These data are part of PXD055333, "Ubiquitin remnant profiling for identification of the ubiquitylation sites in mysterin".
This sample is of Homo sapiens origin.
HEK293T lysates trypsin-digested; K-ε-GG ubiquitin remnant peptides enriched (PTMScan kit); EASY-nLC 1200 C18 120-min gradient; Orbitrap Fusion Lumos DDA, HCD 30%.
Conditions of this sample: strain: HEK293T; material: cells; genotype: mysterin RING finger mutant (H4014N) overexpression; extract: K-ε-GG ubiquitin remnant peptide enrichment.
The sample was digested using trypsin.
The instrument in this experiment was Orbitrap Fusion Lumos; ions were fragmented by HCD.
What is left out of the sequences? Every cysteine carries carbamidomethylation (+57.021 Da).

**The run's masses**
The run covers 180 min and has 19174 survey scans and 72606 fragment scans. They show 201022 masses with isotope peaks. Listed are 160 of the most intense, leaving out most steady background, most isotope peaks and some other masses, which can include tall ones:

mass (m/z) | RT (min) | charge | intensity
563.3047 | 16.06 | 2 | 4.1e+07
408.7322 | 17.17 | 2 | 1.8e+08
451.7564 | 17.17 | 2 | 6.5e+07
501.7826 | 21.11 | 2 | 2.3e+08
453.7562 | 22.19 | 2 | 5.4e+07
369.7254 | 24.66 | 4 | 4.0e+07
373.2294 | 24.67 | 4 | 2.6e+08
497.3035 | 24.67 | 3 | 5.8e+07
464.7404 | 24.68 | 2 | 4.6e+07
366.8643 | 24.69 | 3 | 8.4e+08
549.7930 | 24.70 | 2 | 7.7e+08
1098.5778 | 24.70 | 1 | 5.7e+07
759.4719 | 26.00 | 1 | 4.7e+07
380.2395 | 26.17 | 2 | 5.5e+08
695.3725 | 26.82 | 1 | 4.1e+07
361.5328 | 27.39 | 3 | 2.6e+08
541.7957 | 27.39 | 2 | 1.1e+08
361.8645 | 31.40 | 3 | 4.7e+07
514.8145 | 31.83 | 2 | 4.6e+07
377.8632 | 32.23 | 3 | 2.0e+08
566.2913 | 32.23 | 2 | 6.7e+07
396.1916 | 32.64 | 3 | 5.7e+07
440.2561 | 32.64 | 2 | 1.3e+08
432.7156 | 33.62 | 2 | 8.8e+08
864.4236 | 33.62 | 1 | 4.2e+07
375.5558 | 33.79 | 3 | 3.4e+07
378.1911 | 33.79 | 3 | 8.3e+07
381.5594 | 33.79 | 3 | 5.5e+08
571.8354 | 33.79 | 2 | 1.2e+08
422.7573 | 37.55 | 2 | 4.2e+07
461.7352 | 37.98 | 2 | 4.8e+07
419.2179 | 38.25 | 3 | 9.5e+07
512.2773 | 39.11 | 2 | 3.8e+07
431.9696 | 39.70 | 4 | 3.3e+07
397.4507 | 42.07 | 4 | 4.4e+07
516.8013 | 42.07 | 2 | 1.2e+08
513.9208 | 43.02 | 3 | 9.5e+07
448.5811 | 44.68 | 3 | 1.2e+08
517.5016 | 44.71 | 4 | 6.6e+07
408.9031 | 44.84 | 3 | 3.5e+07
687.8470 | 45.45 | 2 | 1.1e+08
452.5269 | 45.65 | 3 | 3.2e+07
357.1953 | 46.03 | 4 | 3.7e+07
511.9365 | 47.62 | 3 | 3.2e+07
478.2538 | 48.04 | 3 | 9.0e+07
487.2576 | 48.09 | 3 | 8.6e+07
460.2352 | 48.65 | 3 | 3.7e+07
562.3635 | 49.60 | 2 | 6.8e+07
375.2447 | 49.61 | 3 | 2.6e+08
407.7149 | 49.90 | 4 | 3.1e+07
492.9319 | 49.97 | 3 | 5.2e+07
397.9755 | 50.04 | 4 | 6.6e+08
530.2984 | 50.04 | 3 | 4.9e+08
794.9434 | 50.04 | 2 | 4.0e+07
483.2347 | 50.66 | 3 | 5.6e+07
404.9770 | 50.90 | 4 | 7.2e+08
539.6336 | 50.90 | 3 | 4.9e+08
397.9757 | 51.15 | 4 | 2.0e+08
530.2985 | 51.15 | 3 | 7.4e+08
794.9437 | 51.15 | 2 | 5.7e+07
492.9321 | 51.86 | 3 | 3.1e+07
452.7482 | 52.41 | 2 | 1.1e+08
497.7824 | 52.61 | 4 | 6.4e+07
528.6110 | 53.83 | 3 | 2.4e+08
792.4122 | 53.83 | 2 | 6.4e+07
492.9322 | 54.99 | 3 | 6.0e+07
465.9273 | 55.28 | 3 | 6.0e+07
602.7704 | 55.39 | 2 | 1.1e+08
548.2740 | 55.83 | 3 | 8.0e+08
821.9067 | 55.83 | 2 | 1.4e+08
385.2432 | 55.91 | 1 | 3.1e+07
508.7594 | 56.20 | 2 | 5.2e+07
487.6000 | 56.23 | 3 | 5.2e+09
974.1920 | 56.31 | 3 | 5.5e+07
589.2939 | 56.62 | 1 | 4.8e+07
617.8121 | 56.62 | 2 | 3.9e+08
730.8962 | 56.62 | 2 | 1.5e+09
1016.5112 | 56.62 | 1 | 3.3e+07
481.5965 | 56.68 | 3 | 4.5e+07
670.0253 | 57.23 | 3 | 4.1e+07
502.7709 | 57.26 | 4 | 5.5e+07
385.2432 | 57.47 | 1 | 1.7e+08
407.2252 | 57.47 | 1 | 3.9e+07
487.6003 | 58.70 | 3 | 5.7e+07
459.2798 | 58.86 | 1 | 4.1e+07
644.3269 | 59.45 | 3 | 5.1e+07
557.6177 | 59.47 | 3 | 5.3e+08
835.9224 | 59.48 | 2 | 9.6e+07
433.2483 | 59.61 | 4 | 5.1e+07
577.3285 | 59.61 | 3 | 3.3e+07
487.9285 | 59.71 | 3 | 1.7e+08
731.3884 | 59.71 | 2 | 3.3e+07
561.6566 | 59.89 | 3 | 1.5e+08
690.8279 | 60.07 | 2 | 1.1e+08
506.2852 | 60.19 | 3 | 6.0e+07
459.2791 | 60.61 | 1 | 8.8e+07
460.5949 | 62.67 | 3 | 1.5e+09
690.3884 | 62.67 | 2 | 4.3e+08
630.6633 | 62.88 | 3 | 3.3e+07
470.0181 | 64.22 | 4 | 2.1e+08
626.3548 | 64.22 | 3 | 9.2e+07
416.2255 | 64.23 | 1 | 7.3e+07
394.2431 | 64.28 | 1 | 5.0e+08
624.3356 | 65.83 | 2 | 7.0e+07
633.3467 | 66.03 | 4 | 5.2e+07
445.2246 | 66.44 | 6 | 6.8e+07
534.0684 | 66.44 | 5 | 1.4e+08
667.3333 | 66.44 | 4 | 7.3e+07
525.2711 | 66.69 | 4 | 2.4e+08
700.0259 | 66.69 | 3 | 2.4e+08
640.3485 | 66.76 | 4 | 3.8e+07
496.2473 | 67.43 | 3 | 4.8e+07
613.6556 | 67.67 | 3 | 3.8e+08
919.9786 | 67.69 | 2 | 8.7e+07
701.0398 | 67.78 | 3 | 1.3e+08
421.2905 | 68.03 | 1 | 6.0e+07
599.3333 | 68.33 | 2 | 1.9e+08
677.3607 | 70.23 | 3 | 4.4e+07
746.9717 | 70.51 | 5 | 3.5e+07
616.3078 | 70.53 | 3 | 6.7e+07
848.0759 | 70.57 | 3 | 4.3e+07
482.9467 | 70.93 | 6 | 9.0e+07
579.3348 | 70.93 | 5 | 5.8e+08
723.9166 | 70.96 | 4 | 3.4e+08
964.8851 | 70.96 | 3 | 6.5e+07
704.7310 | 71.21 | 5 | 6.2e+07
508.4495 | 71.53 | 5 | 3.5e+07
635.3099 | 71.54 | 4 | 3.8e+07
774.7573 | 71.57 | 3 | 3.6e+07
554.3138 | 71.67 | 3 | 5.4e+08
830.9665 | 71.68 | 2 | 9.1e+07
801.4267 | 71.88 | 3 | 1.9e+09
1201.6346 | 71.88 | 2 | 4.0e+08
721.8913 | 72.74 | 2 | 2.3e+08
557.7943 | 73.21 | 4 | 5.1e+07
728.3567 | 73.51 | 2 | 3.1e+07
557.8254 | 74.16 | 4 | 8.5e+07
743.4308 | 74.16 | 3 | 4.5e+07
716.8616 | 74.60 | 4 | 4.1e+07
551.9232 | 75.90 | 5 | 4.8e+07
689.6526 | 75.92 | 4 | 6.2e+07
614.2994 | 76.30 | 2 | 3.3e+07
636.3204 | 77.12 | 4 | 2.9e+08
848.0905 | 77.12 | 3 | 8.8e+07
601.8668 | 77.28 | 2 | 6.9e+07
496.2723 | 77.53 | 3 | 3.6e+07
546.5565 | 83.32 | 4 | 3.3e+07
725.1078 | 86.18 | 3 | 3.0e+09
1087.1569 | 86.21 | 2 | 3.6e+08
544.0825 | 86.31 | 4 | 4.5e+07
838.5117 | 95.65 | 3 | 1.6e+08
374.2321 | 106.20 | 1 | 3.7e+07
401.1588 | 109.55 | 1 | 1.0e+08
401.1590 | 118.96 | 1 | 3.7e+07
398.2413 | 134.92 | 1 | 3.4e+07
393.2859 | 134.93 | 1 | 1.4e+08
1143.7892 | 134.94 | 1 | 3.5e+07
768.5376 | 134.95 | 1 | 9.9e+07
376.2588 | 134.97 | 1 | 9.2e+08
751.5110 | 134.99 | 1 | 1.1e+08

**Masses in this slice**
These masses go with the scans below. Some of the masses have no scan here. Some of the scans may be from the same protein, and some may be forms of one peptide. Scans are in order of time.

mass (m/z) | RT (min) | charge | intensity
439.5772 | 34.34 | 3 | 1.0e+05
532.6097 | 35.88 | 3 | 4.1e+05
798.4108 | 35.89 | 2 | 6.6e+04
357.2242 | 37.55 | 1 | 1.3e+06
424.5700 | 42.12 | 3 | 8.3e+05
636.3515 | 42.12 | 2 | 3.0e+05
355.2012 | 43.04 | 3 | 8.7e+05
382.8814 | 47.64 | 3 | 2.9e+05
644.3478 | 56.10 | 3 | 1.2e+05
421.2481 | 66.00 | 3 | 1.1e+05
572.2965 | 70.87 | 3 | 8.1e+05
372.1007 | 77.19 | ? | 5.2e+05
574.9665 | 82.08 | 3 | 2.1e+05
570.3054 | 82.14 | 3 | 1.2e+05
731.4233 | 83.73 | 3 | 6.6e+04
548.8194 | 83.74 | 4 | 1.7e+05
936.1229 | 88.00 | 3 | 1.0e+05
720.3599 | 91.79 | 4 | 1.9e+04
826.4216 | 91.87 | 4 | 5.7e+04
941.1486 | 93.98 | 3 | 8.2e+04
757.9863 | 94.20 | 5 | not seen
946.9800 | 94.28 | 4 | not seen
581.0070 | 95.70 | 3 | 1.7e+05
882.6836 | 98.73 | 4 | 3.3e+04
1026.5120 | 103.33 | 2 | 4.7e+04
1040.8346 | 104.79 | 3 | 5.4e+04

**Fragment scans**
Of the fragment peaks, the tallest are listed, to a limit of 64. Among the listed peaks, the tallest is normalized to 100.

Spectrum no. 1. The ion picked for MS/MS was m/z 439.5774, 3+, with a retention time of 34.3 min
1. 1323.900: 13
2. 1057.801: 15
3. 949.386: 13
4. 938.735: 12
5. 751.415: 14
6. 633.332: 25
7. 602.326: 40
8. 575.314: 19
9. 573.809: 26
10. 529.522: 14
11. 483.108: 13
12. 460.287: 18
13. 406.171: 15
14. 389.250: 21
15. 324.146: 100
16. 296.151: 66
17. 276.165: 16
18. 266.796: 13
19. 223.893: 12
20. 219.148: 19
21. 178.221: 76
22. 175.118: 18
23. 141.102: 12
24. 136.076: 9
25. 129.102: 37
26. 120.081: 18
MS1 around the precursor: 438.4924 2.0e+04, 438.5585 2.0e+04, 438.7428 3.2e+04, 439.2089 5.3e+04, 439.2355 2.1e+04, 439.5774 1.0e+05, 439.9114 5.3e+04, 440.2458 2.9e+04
Proposed sequence: LK[GG]EKEDALTR, 60%; alternatively LKEK[GG]EDALTR, 40%
Positional isomers that this scan does not fully resolve.
Protein: DnaJ homolog subfamily C member 1 (DNAJC1, Q96KC8)
Interpreted peaks (best match):
* 175.118 = y(1)
* 276.165 = y(2)
* 389.250 = y(3)
* 460.287 = y(4)
* 575.314 = y(5)
* 602.326 = y(9)²⁺

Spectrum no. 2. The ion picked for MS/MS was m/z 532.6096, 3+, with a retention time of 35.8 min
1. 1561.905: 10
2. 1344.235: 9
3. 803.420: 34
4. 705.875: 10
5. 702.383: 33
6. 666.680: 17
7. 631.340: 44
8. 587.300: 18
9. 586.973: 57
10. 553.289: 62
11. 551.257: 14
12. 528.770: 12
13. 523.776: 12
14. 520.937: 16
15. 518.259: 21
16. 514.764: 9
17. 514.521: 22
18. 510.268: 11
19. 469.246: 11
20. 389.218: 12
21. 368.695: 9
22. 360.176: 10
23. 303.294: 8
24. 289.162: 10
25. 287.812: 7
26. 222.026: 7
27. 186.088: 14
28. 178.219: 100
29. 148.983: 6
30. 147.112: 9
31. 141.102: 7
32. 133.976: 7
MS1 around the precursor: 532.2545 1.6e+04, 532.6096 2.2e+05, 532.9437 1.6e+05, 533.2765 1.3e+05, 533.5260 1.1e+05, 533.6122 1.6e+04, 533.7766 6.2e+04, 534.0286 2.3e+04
Proposed sequence: GQEHVK[GG]TALENQK, 99%
Protein: Syntaxin-4 (STX4, Q12846)
Interpreted peaks:
* 147.112 = y(1)
* 186.088 = b(2)
* 389.218 = y(3)
* 514.764 = y(8)-NH3²⁺
* 518.259 = y(4)
* 551.257 = b(5)
* 631.340 = y(5)
* 702.383 = y(6)
* 705.875 = y(11)²⁺
* 803.420 = y(7)

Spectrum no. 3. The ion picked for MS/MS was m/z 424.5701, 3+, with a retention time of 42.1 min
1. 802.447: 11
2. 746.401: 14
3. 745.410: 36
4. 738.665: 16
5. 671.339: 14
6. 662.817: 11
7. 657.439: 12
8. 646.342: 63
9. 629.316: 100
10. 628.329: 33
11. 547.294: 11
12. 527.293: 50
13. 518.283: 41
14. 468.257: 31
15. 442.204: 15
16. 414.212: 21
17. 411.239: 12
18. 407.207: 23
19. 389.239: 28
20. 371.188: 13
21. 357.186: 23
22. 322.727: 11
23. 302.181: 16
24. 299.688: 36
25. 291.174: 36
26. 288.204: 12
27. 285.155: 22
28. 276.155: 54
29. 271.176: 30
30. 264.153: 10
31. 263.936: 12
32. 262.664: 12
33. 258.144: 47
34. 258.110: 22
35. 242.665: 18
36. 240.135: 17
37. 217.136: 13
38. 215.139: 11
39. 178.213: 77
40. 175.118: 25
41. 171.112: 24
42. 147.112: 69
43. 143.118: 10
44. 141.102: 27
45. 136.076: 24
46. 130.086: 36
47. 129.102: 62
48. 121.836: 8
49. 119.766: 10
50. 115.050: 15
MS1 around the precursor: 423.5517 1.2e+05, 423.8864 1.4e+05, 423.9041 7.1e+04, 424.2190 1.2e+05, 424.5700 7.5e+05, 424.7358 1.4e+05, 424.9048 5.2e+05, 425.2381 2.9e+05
Proposed sequence: LGNK[GG]VQELEK, 99%
Protein: Syntaxin-4 (STX4, Q12846)
Interpreted peaks:
* 129.102 = y(1)-H2O
* 130.086 = y(1)-NH3
* 143.118 = a(2)
* 147.112 = y(1)
* 171.112 = b(2)
* 258.110 = internal-QE
* 258.144 = y(2)-H2O
* 264.153 = b(4)²⁺
* 276.155 = y(2)
* 285.155 = b(3)
* 357.186 = internal-NK[GG]
* 389.239 = y(3)
* 414.212 = internal-GNK[GG]
* 518.283 = y(4)
* 527.293 = b(4)
* 628.329 = y(5)-H2O
* 629.316 = y(5)-NH3
* 646.342 = y(5)
* 745.410 = y(6)

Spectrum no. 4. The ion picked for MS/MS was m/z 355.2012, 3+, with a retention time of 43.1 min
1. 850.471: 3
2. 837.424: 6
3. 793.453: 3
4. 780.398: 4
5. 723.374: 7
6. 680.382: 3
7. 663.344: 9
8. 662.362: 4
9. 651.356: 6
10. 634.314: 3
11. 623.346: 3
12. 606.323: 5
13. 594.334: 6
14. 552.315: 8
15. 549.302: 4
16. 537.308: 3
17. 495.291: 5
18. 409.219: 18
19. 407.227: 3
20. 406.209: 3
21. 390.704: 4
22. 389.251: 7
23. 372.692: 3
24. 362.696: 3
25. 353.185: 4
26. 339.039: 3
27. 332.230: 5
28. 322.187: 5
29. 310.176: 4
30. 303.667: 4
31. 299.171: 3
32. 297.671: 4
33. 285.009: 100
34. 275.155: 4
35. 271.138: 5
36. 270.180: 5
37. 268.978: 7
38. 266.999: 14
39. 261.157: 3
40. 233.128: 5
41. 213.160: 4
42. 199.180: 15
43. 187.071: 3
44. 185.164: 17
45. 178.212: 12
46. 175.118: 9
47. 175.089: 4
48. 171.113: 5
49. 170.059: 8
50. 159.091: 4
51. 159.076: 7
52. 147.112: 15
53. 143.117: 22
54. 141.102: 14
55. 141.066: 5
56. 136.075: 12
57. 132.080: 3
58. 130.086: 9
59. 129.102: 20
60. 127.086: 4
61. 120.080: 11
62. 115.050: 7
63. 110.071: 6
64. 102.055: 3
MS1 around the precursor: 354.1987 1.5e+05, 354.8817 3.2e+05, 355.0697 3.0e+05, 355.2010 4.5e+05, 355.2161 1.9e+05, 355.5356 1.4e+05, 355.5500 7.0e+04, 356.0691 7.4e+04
Proposed sequence: IIGEK[GG]SFR, 95%
Protein: Serine/threonine-protein kinase D2 (PRKD2, Q9BZL6) (or a close relative)
Interpreted peaks:
* 102.055 = imm E
* 120.080 = imm F
* 175.118 = y(1)
* 199.180 = a(2)
* 322.187 = y(2)
* 390.704 = y(5)²⁺
* 409.219 = y(3)
* 651.356 = y(4)
* 780.398 = y(5)
* 837.424 = y(6)

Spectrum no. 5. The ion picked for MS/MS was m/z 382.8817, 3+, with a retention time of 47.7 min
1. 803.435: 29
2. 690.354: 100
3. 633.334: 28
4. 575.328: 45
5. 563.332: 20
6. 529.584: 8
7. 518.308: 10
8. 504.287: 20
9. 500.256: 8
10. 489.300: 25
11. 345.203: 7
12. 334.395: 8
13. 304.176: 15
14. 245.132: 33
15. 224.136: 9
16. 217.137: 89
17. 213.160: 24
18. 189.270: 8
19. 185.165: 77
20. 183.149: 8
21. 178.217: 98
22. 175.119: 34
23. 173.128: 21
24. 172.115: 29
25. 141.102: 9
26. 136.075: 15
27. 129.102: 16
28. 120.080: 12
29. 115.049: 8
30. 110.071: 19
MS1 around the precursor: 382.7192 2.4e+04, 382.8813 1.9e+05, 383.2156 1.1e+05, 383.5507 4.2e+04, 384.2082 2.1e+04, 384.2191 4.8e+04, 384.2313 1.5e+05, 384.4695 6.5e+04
Proposed sequence: MLVIDASK[GG]R, 99%
Protein: Mitogen-activated protein kinase 8 (MAPK8, P45983)
Interpreted peaks:
* 175.119 = y(1)
* 185.165 = internal-LV-CO
* 213.160 = internal-LV
* 217.137 = a(2)
* 245.132 = b(2)
* 504.287 = y(3)
* 575.328 = y(4)
* 690.354 = y(5)
* 803.435 = y(6)

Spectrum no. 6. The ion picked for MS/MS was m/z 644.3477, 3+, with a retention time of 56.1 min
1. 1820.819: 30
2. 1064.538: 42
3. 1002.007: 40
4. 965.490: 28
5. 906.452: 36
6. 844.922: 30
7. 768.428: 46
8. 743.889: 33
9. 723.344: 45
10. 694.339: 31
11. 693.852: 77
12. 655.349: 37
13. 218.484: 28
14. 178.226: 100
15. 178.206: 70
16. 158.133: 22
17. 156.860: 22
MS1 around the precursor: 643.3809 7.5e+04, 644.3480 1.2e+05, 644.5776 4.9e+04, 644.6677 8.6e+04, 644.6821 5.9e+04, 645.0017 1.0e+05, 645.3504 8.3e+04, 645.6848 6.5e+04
Proposed sequence: DLKPSNIVVK[GG]SDCTLK, 90%
Protein: Mitogen-activated protein kinase 8 (MAPK8, P45983) (or a close relative)
Interpreted peaks:
* 655.349 = b(6)
* 723.344 = y(6)
* 768.428 = b(7)
* 965.490 = y(7)
* 1064.538 = y(8)

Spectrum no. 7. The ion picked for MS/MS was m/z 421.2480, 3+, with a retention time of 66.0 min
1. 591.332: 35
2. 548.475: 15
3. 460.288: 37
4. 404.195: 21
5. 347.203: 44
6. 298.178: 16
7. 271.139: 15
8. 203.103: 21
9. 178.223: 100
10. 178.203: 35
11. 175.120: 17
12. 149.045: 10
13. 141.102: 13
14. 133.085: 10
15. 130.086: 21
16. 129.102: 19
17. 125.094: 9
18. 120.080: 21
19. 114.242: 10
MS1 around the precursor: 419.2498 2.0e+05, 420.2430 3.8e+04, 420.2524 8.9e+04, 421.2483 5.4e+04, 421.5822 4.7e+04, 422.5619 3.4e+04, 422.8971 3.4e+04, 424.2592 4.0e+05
Proposed sequence: TTLLK[GG]MLATR, 99%
Protein: ATP-binding cassette sub-family F member 3 (ABCF3, Q9NUQ8)
Interpreted peaks:
* 175.120 = y(1)
* 203.103 = b(2)
* 298.178 = b(3)-H2O
* 347.203 = y(3)
* 460.288 = y(4)
* 591.332 = y(5)

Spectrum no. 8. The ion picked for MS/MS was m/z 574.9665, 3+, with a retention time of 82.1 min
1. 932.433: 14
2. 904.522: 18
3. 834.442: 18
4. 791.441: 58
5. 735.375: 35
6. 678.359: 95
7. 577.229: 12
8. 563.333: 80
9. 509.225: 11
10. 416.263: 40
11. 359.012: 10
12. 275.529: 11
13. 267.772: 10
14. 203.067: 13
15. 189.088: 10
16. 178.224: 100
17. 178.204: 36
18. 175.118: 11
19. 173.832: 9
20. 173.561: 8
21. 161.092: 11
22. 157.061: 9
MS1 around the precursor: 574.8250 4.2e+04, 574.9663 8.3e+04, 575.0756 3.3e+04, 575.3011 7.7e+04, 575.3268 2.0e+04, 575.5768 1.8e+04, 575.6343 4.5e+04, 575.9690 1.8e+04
Proposed sequence: SDCTLK[GG]ILDFGLAR, 99%
Protein: Mitogen-activated protein kinase 8 (MAPK8, P45983) (or a close relative)
Interpreted peaks:
* 175.118 = y(1)
* 203.067 = b(2)
* 416.263 = y(4)
* 563.333 = y(5)
* 577.229 = b(5)
* 678.359 = y(6)
* 791.441 = y(7)
* 904.522 = y(8)

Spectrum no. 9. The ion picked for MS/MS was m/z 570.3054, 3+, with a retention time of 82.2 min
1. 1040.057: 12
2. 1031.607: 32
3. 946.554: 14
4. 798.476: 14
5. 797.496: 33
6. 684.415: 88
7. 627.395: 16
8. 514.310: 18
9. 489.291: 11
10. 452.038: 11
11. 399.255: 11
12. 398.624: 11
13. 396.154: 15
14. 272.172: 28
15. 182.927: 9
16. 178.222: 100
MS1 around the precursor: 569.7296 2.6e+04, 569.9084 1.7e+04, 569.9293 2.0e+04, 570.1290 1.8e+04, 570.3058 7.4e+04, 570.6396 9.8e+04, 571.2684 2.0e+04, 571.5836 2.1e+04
Proposed sequence: ESNTVFSFLGLK[GG]PR, 90%
Protein: SH3 domain-binding glutamic acid-rich-like protein 2 (SH3BGRL2, Q9UJC5)
Interpreted peaks:
* 272.172 = y(2)
* 399.255 = y(6)²⁺
* 514.310 = y(3)
* 627.395 = y(4)
* 684.415 = y(5)
* 797.496 = y(6)
* 1031.607 = y(8)

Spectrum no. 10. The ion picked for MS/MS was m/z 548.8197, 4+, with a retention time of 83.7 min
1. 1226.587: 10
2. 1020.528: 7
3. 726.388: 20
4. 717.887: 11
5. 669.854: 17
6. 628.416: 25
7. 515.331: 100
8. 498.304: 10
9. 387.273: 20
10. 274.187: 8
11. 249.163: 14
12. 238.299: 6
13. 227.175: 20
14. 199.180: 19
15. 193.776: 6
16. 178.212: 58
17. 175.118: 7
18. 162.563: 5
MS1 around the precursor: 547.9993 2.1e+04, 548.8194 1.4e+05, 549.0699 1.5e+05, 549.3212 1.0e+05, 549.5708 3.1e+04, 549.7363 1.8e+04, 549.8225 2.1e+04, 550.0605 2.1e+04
Proposed sequence: ILLFK[GG]HDPTSANLLQLVR, 90%
Protein: Serine/threonine-protein kinase D2 (PRKD2, Q9BZL6)
Interpreted peaks:
* 175.118 = y(1)
* 199.180 = a(2)
* 227.175 = b(2)
* 274.187 = y(2)
* 387.273 = y(3)
* 498.304 = y(4)-NH3
* 515.331 = y(4)
* 628.416 = y(5)
* 726.388 = b(12)²⁺

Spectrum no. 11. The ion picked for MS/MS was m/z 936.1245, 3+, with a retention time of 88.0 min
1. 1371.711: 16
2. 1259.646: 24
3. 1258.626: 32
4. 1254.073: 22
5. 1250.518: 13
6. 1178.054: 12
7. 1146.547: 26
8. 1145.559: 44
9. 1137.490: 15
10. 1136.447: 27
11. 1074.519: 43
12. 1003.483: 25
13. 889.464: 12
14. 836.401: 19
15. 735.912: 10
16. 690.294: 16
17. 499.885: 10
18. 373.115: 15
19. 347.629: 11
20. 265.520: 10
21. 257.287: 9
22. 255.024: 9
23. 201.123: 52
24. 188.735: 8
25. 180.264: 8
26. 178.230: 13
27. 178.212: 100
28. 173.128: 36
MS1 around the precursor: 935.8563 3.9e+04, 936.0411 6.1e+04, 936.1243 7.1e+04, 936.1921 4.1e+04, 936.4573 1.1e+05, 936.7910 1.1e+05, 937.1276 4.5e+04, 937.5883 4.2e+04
Proposed sequence: TVVPCDFGLSTEEILAADDK[GG]ELNR, 90%
Protein: Protein KRI1 homolog (KRI1, Q8N9T8)
Interpreted peaks:
* 173.128 = a(2)
* 201.123 = b(2)
* 373.115 = internal-PCD
* 690.294 = internal-PCDFGL
* 1003.483 = y(7)
* 1074.519 = y(8)
* 1145.559 = y(9)
* 1254.073 = y(21)²⁺
* 1258.626 = y(10)
* 1371.711 = y(11)

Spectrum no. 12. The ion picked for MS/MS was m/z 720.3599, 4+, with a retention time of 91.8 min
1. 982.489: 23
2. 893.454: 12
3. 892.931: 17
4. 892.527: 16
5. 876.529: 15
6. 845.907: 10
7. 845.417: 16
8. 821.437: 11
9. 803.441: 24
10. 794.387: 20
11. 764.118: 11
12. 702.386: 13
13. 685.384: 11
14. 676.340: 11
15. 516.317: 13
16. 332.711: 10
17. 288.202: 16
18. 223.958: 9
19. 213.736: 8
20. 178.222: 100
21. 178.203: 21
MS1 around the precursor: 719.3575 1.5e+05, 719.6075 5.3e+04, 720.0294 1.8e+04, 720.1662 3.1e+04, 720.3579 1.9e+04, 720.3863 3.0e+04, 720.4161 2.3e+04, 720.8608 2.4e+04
Proposed sequence: YSVDK[GG]SLSHPWLQEYQTWLDLR, 90%
Protein: Serine/threonine-protein kinase D2 (PRKD2, Q9BZL6)
Interpreted peaks:
* 288.202 = y(2)
* 516.317 = y(4)
* 676.340 = y(10)²⁺
* 702.386 = y(5)
* 803.441 = y(6)
* 892.931 = b(14)²⁺

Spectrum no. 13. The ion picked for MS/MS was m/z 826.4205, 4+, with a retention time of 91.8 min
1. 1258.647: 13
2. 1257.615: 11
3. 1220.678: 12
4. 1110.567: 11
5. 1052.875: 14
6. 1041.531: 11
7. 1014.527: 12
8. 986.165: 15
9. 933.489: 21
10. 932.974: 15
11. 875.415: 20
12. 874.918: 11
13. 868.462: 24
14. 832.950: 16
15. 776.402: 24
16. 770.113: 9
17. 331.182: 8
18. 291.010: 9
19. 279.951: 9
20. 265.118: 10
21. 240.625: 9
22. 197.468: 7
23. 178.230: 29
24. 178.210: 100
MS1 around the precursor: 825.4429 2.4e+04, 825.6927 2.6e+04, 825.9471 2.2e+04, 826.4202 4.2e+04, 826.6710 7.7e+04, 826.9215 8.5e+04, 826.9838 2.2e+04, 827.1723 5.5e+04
Proposed sequence: FSLLSQHDISFYEALESDPLHK[GG]ELLEK, 50%; alternatively FSLLSQHDISFYEALESDPLHKELLEK[GG], 40%
Positional isomers that this scan does not fully resolve.
Protein: 2',5'-phosphodiesterase 12 (PDE12, Q6L8Q7)
Interpreted peaks (best match):
* 776.402 = y(12)²⁺
* 832.950 = y(13)²⁺
* 868.462 = y(14)²⁺
* 932.974 = y(15)²⁺
* 1014.527 = y(16)²⁺
* 1041.531 = b(9)
* 1052.875 = b(26)³⁺
* 1110.567 = b(10)-H2O
* 1220.678 = y(9)
* 1257.615 = b(11)-H2O

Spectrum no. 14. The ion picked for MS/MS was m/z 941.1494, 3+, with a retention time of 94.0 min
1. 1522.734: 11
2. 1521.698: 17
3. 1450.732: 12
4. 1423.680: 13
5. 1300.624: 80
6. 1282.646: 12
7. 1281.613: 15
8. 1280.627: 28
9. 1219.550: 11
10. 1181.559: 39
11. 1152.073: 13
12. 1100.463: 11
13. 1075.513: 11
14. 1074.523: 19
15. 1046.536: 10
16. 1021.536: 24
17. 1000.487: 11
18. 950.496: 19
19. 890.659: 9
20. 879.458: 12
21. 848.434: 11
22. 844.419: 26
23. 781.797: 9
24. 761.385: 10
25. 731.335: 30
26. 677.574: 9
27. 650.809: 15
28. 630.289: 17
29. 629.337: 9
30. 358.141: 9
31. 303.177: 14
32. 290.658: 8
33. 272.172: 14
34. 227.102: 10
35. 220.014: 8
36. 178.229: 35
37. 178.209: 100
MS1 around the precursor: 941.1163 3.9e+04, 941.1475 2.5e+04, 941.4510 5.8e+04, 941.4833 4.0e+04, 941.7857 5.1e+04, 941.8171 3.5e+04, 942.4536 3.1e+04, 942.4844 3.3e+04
Proposed sequence: YQNLK[GG]PIGSGAQGIVCAAYDAILER, 90%
Protein: Mitogen-activated protein kinase 8 (MAPK8, P45983)
Interpreted peaks:
* 761.385 = b(5)
* 879.458 = y(7)
* 950.496 = y(8)
* 1021.536 = y(9)
* 1152.073 = y(21)²⁺
* 1181.559 = y(10)
* 1280.627 = y(11)
* 1450.732 = y(13)

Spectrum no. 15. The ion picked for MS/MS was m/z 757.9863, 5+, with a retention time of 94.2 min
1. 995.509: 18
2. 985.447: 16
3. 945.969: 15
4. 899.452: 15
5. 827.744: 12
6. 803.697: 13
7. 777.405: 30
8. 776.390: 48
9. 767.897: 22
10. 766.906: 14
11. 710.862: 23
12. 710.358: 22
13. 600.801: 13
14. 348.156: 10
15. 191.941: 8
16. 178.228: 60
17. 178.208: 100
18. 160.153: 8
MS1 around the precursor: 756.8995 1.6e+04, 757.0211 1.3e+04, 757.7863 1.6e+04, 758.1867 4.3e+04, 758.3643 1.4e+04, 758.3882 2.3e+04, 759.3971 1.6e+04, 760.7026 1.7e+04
Proposed sequence: NIVHCDLKPENVLLASADPFPQVK[GG]LCDFGFAR as its M+1 isotope, 60%; alternatively anything else, 40%
Protein: Serine/threonine-protein kinase D2 (PRKD2, Q9BZL6) (or a close relative), if the peptide is right
Interpreted peaks:
* 348.156 = y(6)-NH3²⁺
* 710.358 = b(12)²⁺
* 710.862 = b(12)²⁺ iso1
* 766.906 = b(13)²⁺
* 776.390 = y(12)²⁺
* 985.447 = y(8)
* 995.509 = b(18)²⁺

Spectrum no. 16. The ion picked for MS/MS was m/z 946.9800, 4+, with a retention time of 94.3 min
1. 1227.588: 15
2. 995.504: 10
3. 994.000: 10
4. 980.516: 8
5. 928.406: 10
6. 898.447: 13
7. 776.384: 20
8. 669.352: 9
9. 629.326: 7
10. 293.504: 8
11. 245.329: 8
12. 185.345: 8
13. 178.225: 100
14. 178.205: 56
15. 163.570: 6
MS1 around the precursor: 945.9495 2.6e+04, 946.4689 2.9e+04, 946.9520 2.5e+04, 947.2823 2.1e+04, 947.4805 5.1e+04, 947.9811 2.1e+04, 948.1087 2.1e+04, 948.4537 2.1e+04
Proposed sequence: NIVHCDLKPENVLLASADPFPQVK[GG]LCDFGFAR, 60%; alternatively anything else, 40%
Protein: Serine/threonine-protein kinase D2 (PRKD2, Q9BZL6) (or a close relative), if the peptide is right
Interpreted peaks:
* 776.384 = y(12)²⁺
* 898.447 = y(14)²⁺
* 995.504 = b(18)²⁺
* 1227.588 = y(9)

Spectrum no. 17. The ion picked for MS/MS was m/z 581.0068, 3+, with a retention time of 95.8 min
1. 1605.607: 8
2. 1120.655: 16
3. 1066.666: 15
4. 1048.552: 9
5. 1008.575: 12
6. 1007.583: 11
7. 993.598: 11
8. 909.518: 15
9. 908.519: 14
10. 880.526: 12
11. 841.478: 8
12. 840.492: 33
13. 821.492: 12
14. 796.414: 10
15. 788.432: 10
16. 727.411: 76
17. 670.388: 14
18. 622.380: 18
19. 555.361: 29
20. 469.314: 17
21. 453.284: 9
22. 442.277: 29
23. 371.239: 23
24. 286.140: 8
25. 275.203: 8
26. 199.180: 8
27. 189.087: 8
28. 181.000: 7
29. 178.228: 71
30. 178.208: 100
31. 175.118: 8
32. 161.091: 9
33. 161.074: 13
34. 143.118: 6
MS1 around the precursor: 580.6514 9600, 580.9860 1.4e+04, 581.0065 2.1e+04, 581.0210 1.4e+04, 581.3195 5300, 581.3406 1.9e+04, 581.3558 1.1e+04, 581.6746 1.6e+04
Proposed sequence: STMLK[GG]LLLGDLAPVR, 99%
Protein: ATP-binding cassette sub-family F member 3 (ABCF3, Q9NUQ8)
Interpreted peaks:
* 161.091 = a(2)
* 175.118 = y(1)
* 189.087 = b(2)
* 286.140 = internal-LGD
* 371.239 = y(3)
* 442.277 = y(4)
* 469.314 = internal-LK[GG]L
* 555.361 = y(5)
* 670.388 = y(6)
* 727.411 = y(7)
* 788.432 = b(6)
* 840.492 = y(8)
* 1066.666 = y(10)

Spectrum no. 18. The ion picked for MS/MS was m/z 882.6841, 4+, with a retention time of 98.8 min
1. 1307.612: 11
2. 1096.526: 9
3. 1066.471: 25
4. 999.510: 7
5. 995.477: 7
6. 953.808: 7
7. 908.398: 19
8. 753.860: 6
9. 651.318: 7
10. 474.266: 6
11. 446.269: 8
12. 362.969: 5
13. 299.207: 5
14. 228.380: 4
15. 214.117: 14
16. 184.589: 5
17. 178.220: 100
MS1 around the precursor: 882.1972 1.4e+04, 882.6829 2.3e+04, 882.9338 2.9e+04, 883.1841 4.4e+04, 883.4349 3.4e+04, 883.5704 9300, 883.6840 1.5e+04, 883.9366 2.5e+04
Proposed sequence: GGVLFPGTDHIDQWNK[GG]VIEQLGTPCPEFMK, 60%; alternatively anything else, 40%
Protein: a variant or close relative of Mitogen-activated protein kinase 8 (MAPK8, P45983), if the peptide is right
Interpreted peaks:
* 214.117 = b(3)
* 474.266 = b(5)
* 651.318 = y(5)
* 753.860 = b(14)-NH3²⁺
* 908.398 = y(7)
* 1066.471 = y(9)
* 1307.612 = y(11)

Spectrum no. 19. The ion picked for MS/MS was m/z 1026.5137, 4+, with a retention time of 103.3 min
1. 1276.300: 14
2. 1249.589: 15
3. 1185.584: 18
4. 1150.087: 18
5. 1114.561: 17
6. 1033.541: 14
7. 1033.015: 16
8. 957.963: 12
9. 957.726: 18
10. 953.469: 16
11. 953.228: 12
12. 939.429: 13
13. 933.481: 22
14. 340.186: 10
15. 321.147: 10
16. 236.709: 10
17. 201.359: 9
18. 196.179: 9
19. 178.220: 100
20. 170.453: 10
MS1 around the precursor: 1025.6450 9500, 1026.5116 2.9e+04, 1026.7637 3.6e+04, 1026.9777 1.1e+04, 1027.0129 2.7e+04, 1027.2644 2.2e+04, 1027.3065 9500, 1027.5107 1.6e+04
Proposed sequence: LYPEGGQLLDEK[GG]FQAAYSLTYNTIAMHSGVDTSVLR as its M+1 isotope, 60%; alternatively anything else, 40%
Protein: Sestrin-2 (SESN2, P58004), if the peptide is right
Interpreted peaks:
* 1033.015 = y(19)²⁺
* 1114.561 = y(20)²⁺
* 1150.087 = y(21)²⁺
* 1185.584 = y(22)²⁺

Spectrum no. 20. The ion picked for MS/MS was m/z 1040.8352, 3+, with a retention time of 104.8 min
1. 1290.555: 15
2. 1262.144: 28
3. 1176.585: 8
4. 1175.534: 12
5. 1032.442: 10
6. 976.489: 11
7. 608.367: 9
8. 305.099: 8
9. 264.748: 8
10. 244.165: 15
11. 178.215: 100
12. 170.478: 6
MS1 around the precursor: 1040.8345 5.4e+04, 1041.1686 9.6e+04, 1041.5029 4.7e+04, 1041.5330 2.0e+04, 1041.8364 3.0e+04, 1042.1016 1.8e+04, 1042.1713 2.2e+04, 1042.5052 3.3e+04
Proposed sequence: FPDGFEK[GG]FSPPILQLDEVDFYYDPK, 60%; alternatively anything else, 40%
Protein: ATP-binding cassette sub-family F member 3 (ABCF3, Q9NUQ8), if the peptide is right
Interpreted peaks:
* 244.165 = y(2)
* 976.489 = y(16)²⁺
* 1175.534 = y(9)
* 1290.555 = y(10)

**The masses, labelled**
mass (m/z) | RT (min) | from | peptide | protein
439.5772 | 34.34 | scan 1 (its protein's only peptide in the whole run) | LK[GG]EKEDALTR (site uncertain) | DNAJC1 (rests on one peptide)
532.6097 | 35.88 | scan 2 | GQEHVK[GG]TALENQK | STX4
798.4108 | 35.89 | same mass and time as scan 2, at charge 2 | GQEHVK[GG]TALENQK | STX4
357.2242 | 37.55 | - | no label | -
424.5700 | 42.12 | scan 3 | LGNK[GG]VQELEK | STX4
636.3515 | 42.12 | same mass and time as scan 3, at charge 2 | LGNK[GG]VQELEK | STX4
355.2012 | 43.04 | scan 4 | IIGEK[GG]SFR | PRKD2 (or a close relative)
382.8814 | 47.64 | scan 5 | MLVIDASK[GG]R | MAPK8
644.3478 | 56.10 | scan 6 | DLKPSNIVVK[GG]SDCTLK | MAPK8 (or a close relative)
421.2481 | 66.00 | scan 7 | TTLLK[GG]MLATR | ABCF3
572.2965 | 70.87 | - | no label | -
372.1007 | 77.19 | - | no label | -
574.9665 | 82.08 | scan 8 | SDCTLK[GG]ILDFGLAR | MAPK8 (or a close relative)
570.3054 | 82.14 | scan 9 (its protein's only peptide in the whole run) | ESNTVFSFLGLK[GG]PR | SH3BGRL2 (rests on one peptide)
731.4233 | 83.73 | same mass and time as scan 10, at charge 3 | ILLFK[GG]HDPTSANLLQLVR | PRKD2
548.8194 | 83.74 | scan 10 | ILLFK[GG]HDPTSANLLQLVR | PRKD2
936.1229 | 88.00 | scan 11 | TVVPCDFGLSTEEILAADDK[GG]ELNR | KRI1
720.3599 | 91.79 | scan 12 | YSVDK[GG]SLSHPWLQEYQTWLDLR | PRKD2
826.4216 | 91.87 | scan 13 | FSLLSQHDISFYEALESDPLHK[GG]ELLEK (site uncertain) | PDE12
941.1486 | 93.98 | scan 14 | YQNLK[GG]PIGSGAQGIVCAAYDAILER | MAPK8
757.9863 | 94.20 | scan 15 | NIVHCDLKPENVLLASADPFPQVK[GG]LCDFGFAR as its M+1 isotope (uncertain) | PRKD2 (or a close relative), if the peptide is right
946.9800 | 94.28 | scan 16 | NIVHCDLKPENVLLASADPFPQVK[GG]LCDFGFAR (uncertain) | PRKD2 (or a close relative), if the peptide is right
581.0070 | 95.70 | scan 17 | STMLK[GG]LLLGDLAPVR | ABCF3
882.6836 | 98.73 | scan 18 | GGVLFPGTDHIDQWNK[GG]VIEQLGTPCPEFMK (uncertain) | a variant or close relative of MAPK8, if the peptide is right
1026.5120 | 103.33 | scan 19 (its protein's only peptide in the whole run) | LYPEGGQLLDEK[GG]FQAAYSLTYNTIAMHSGVDTSVLR as its M+1 isotope (uncertain) | SESN2, if the peptide is right (rests on one peptide)
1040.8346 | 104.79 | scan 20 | FPDGFEK[GG]FSPPILQLDEVDFYYDPK (uncertain) | ABCF3, if the peptide is right

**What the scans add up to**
- Scans 2 and 3: 2 peptides of Syntaxin-4 (STX4, Q12846). These scans cover residues 55-64 and 255-267 of its 297 residues.
- Scans 4, 10 and 12: 3 peptides of Serine/threonine-protein kinase D2 (PRKD2, Q9BZL6). These scans cover residues 93-110, 701-708 and 796-817 of its 878 residues. 1 of the peptides could also come from a close relative. Scans 15 and 16 may belong here too.
- Scans 5, 6, 8 and 14: 4 peptides of Mitogen-activated protein kinase 8 (MAPK8, P45983). These scans cover residues 26-50, 151-174 and 301-309 of its 427 residues. 2 of the peptides could also come from a close relative. Scan 18 may belong here too.
- Scans 7 and 17: 2 peptides of ATP-binding cassette sub-family F member 3 (ABCF3, Q9NUQ8). These scans cover residues 217-226 and 532-546 of its 709 residues. Scan 20 may belong here too.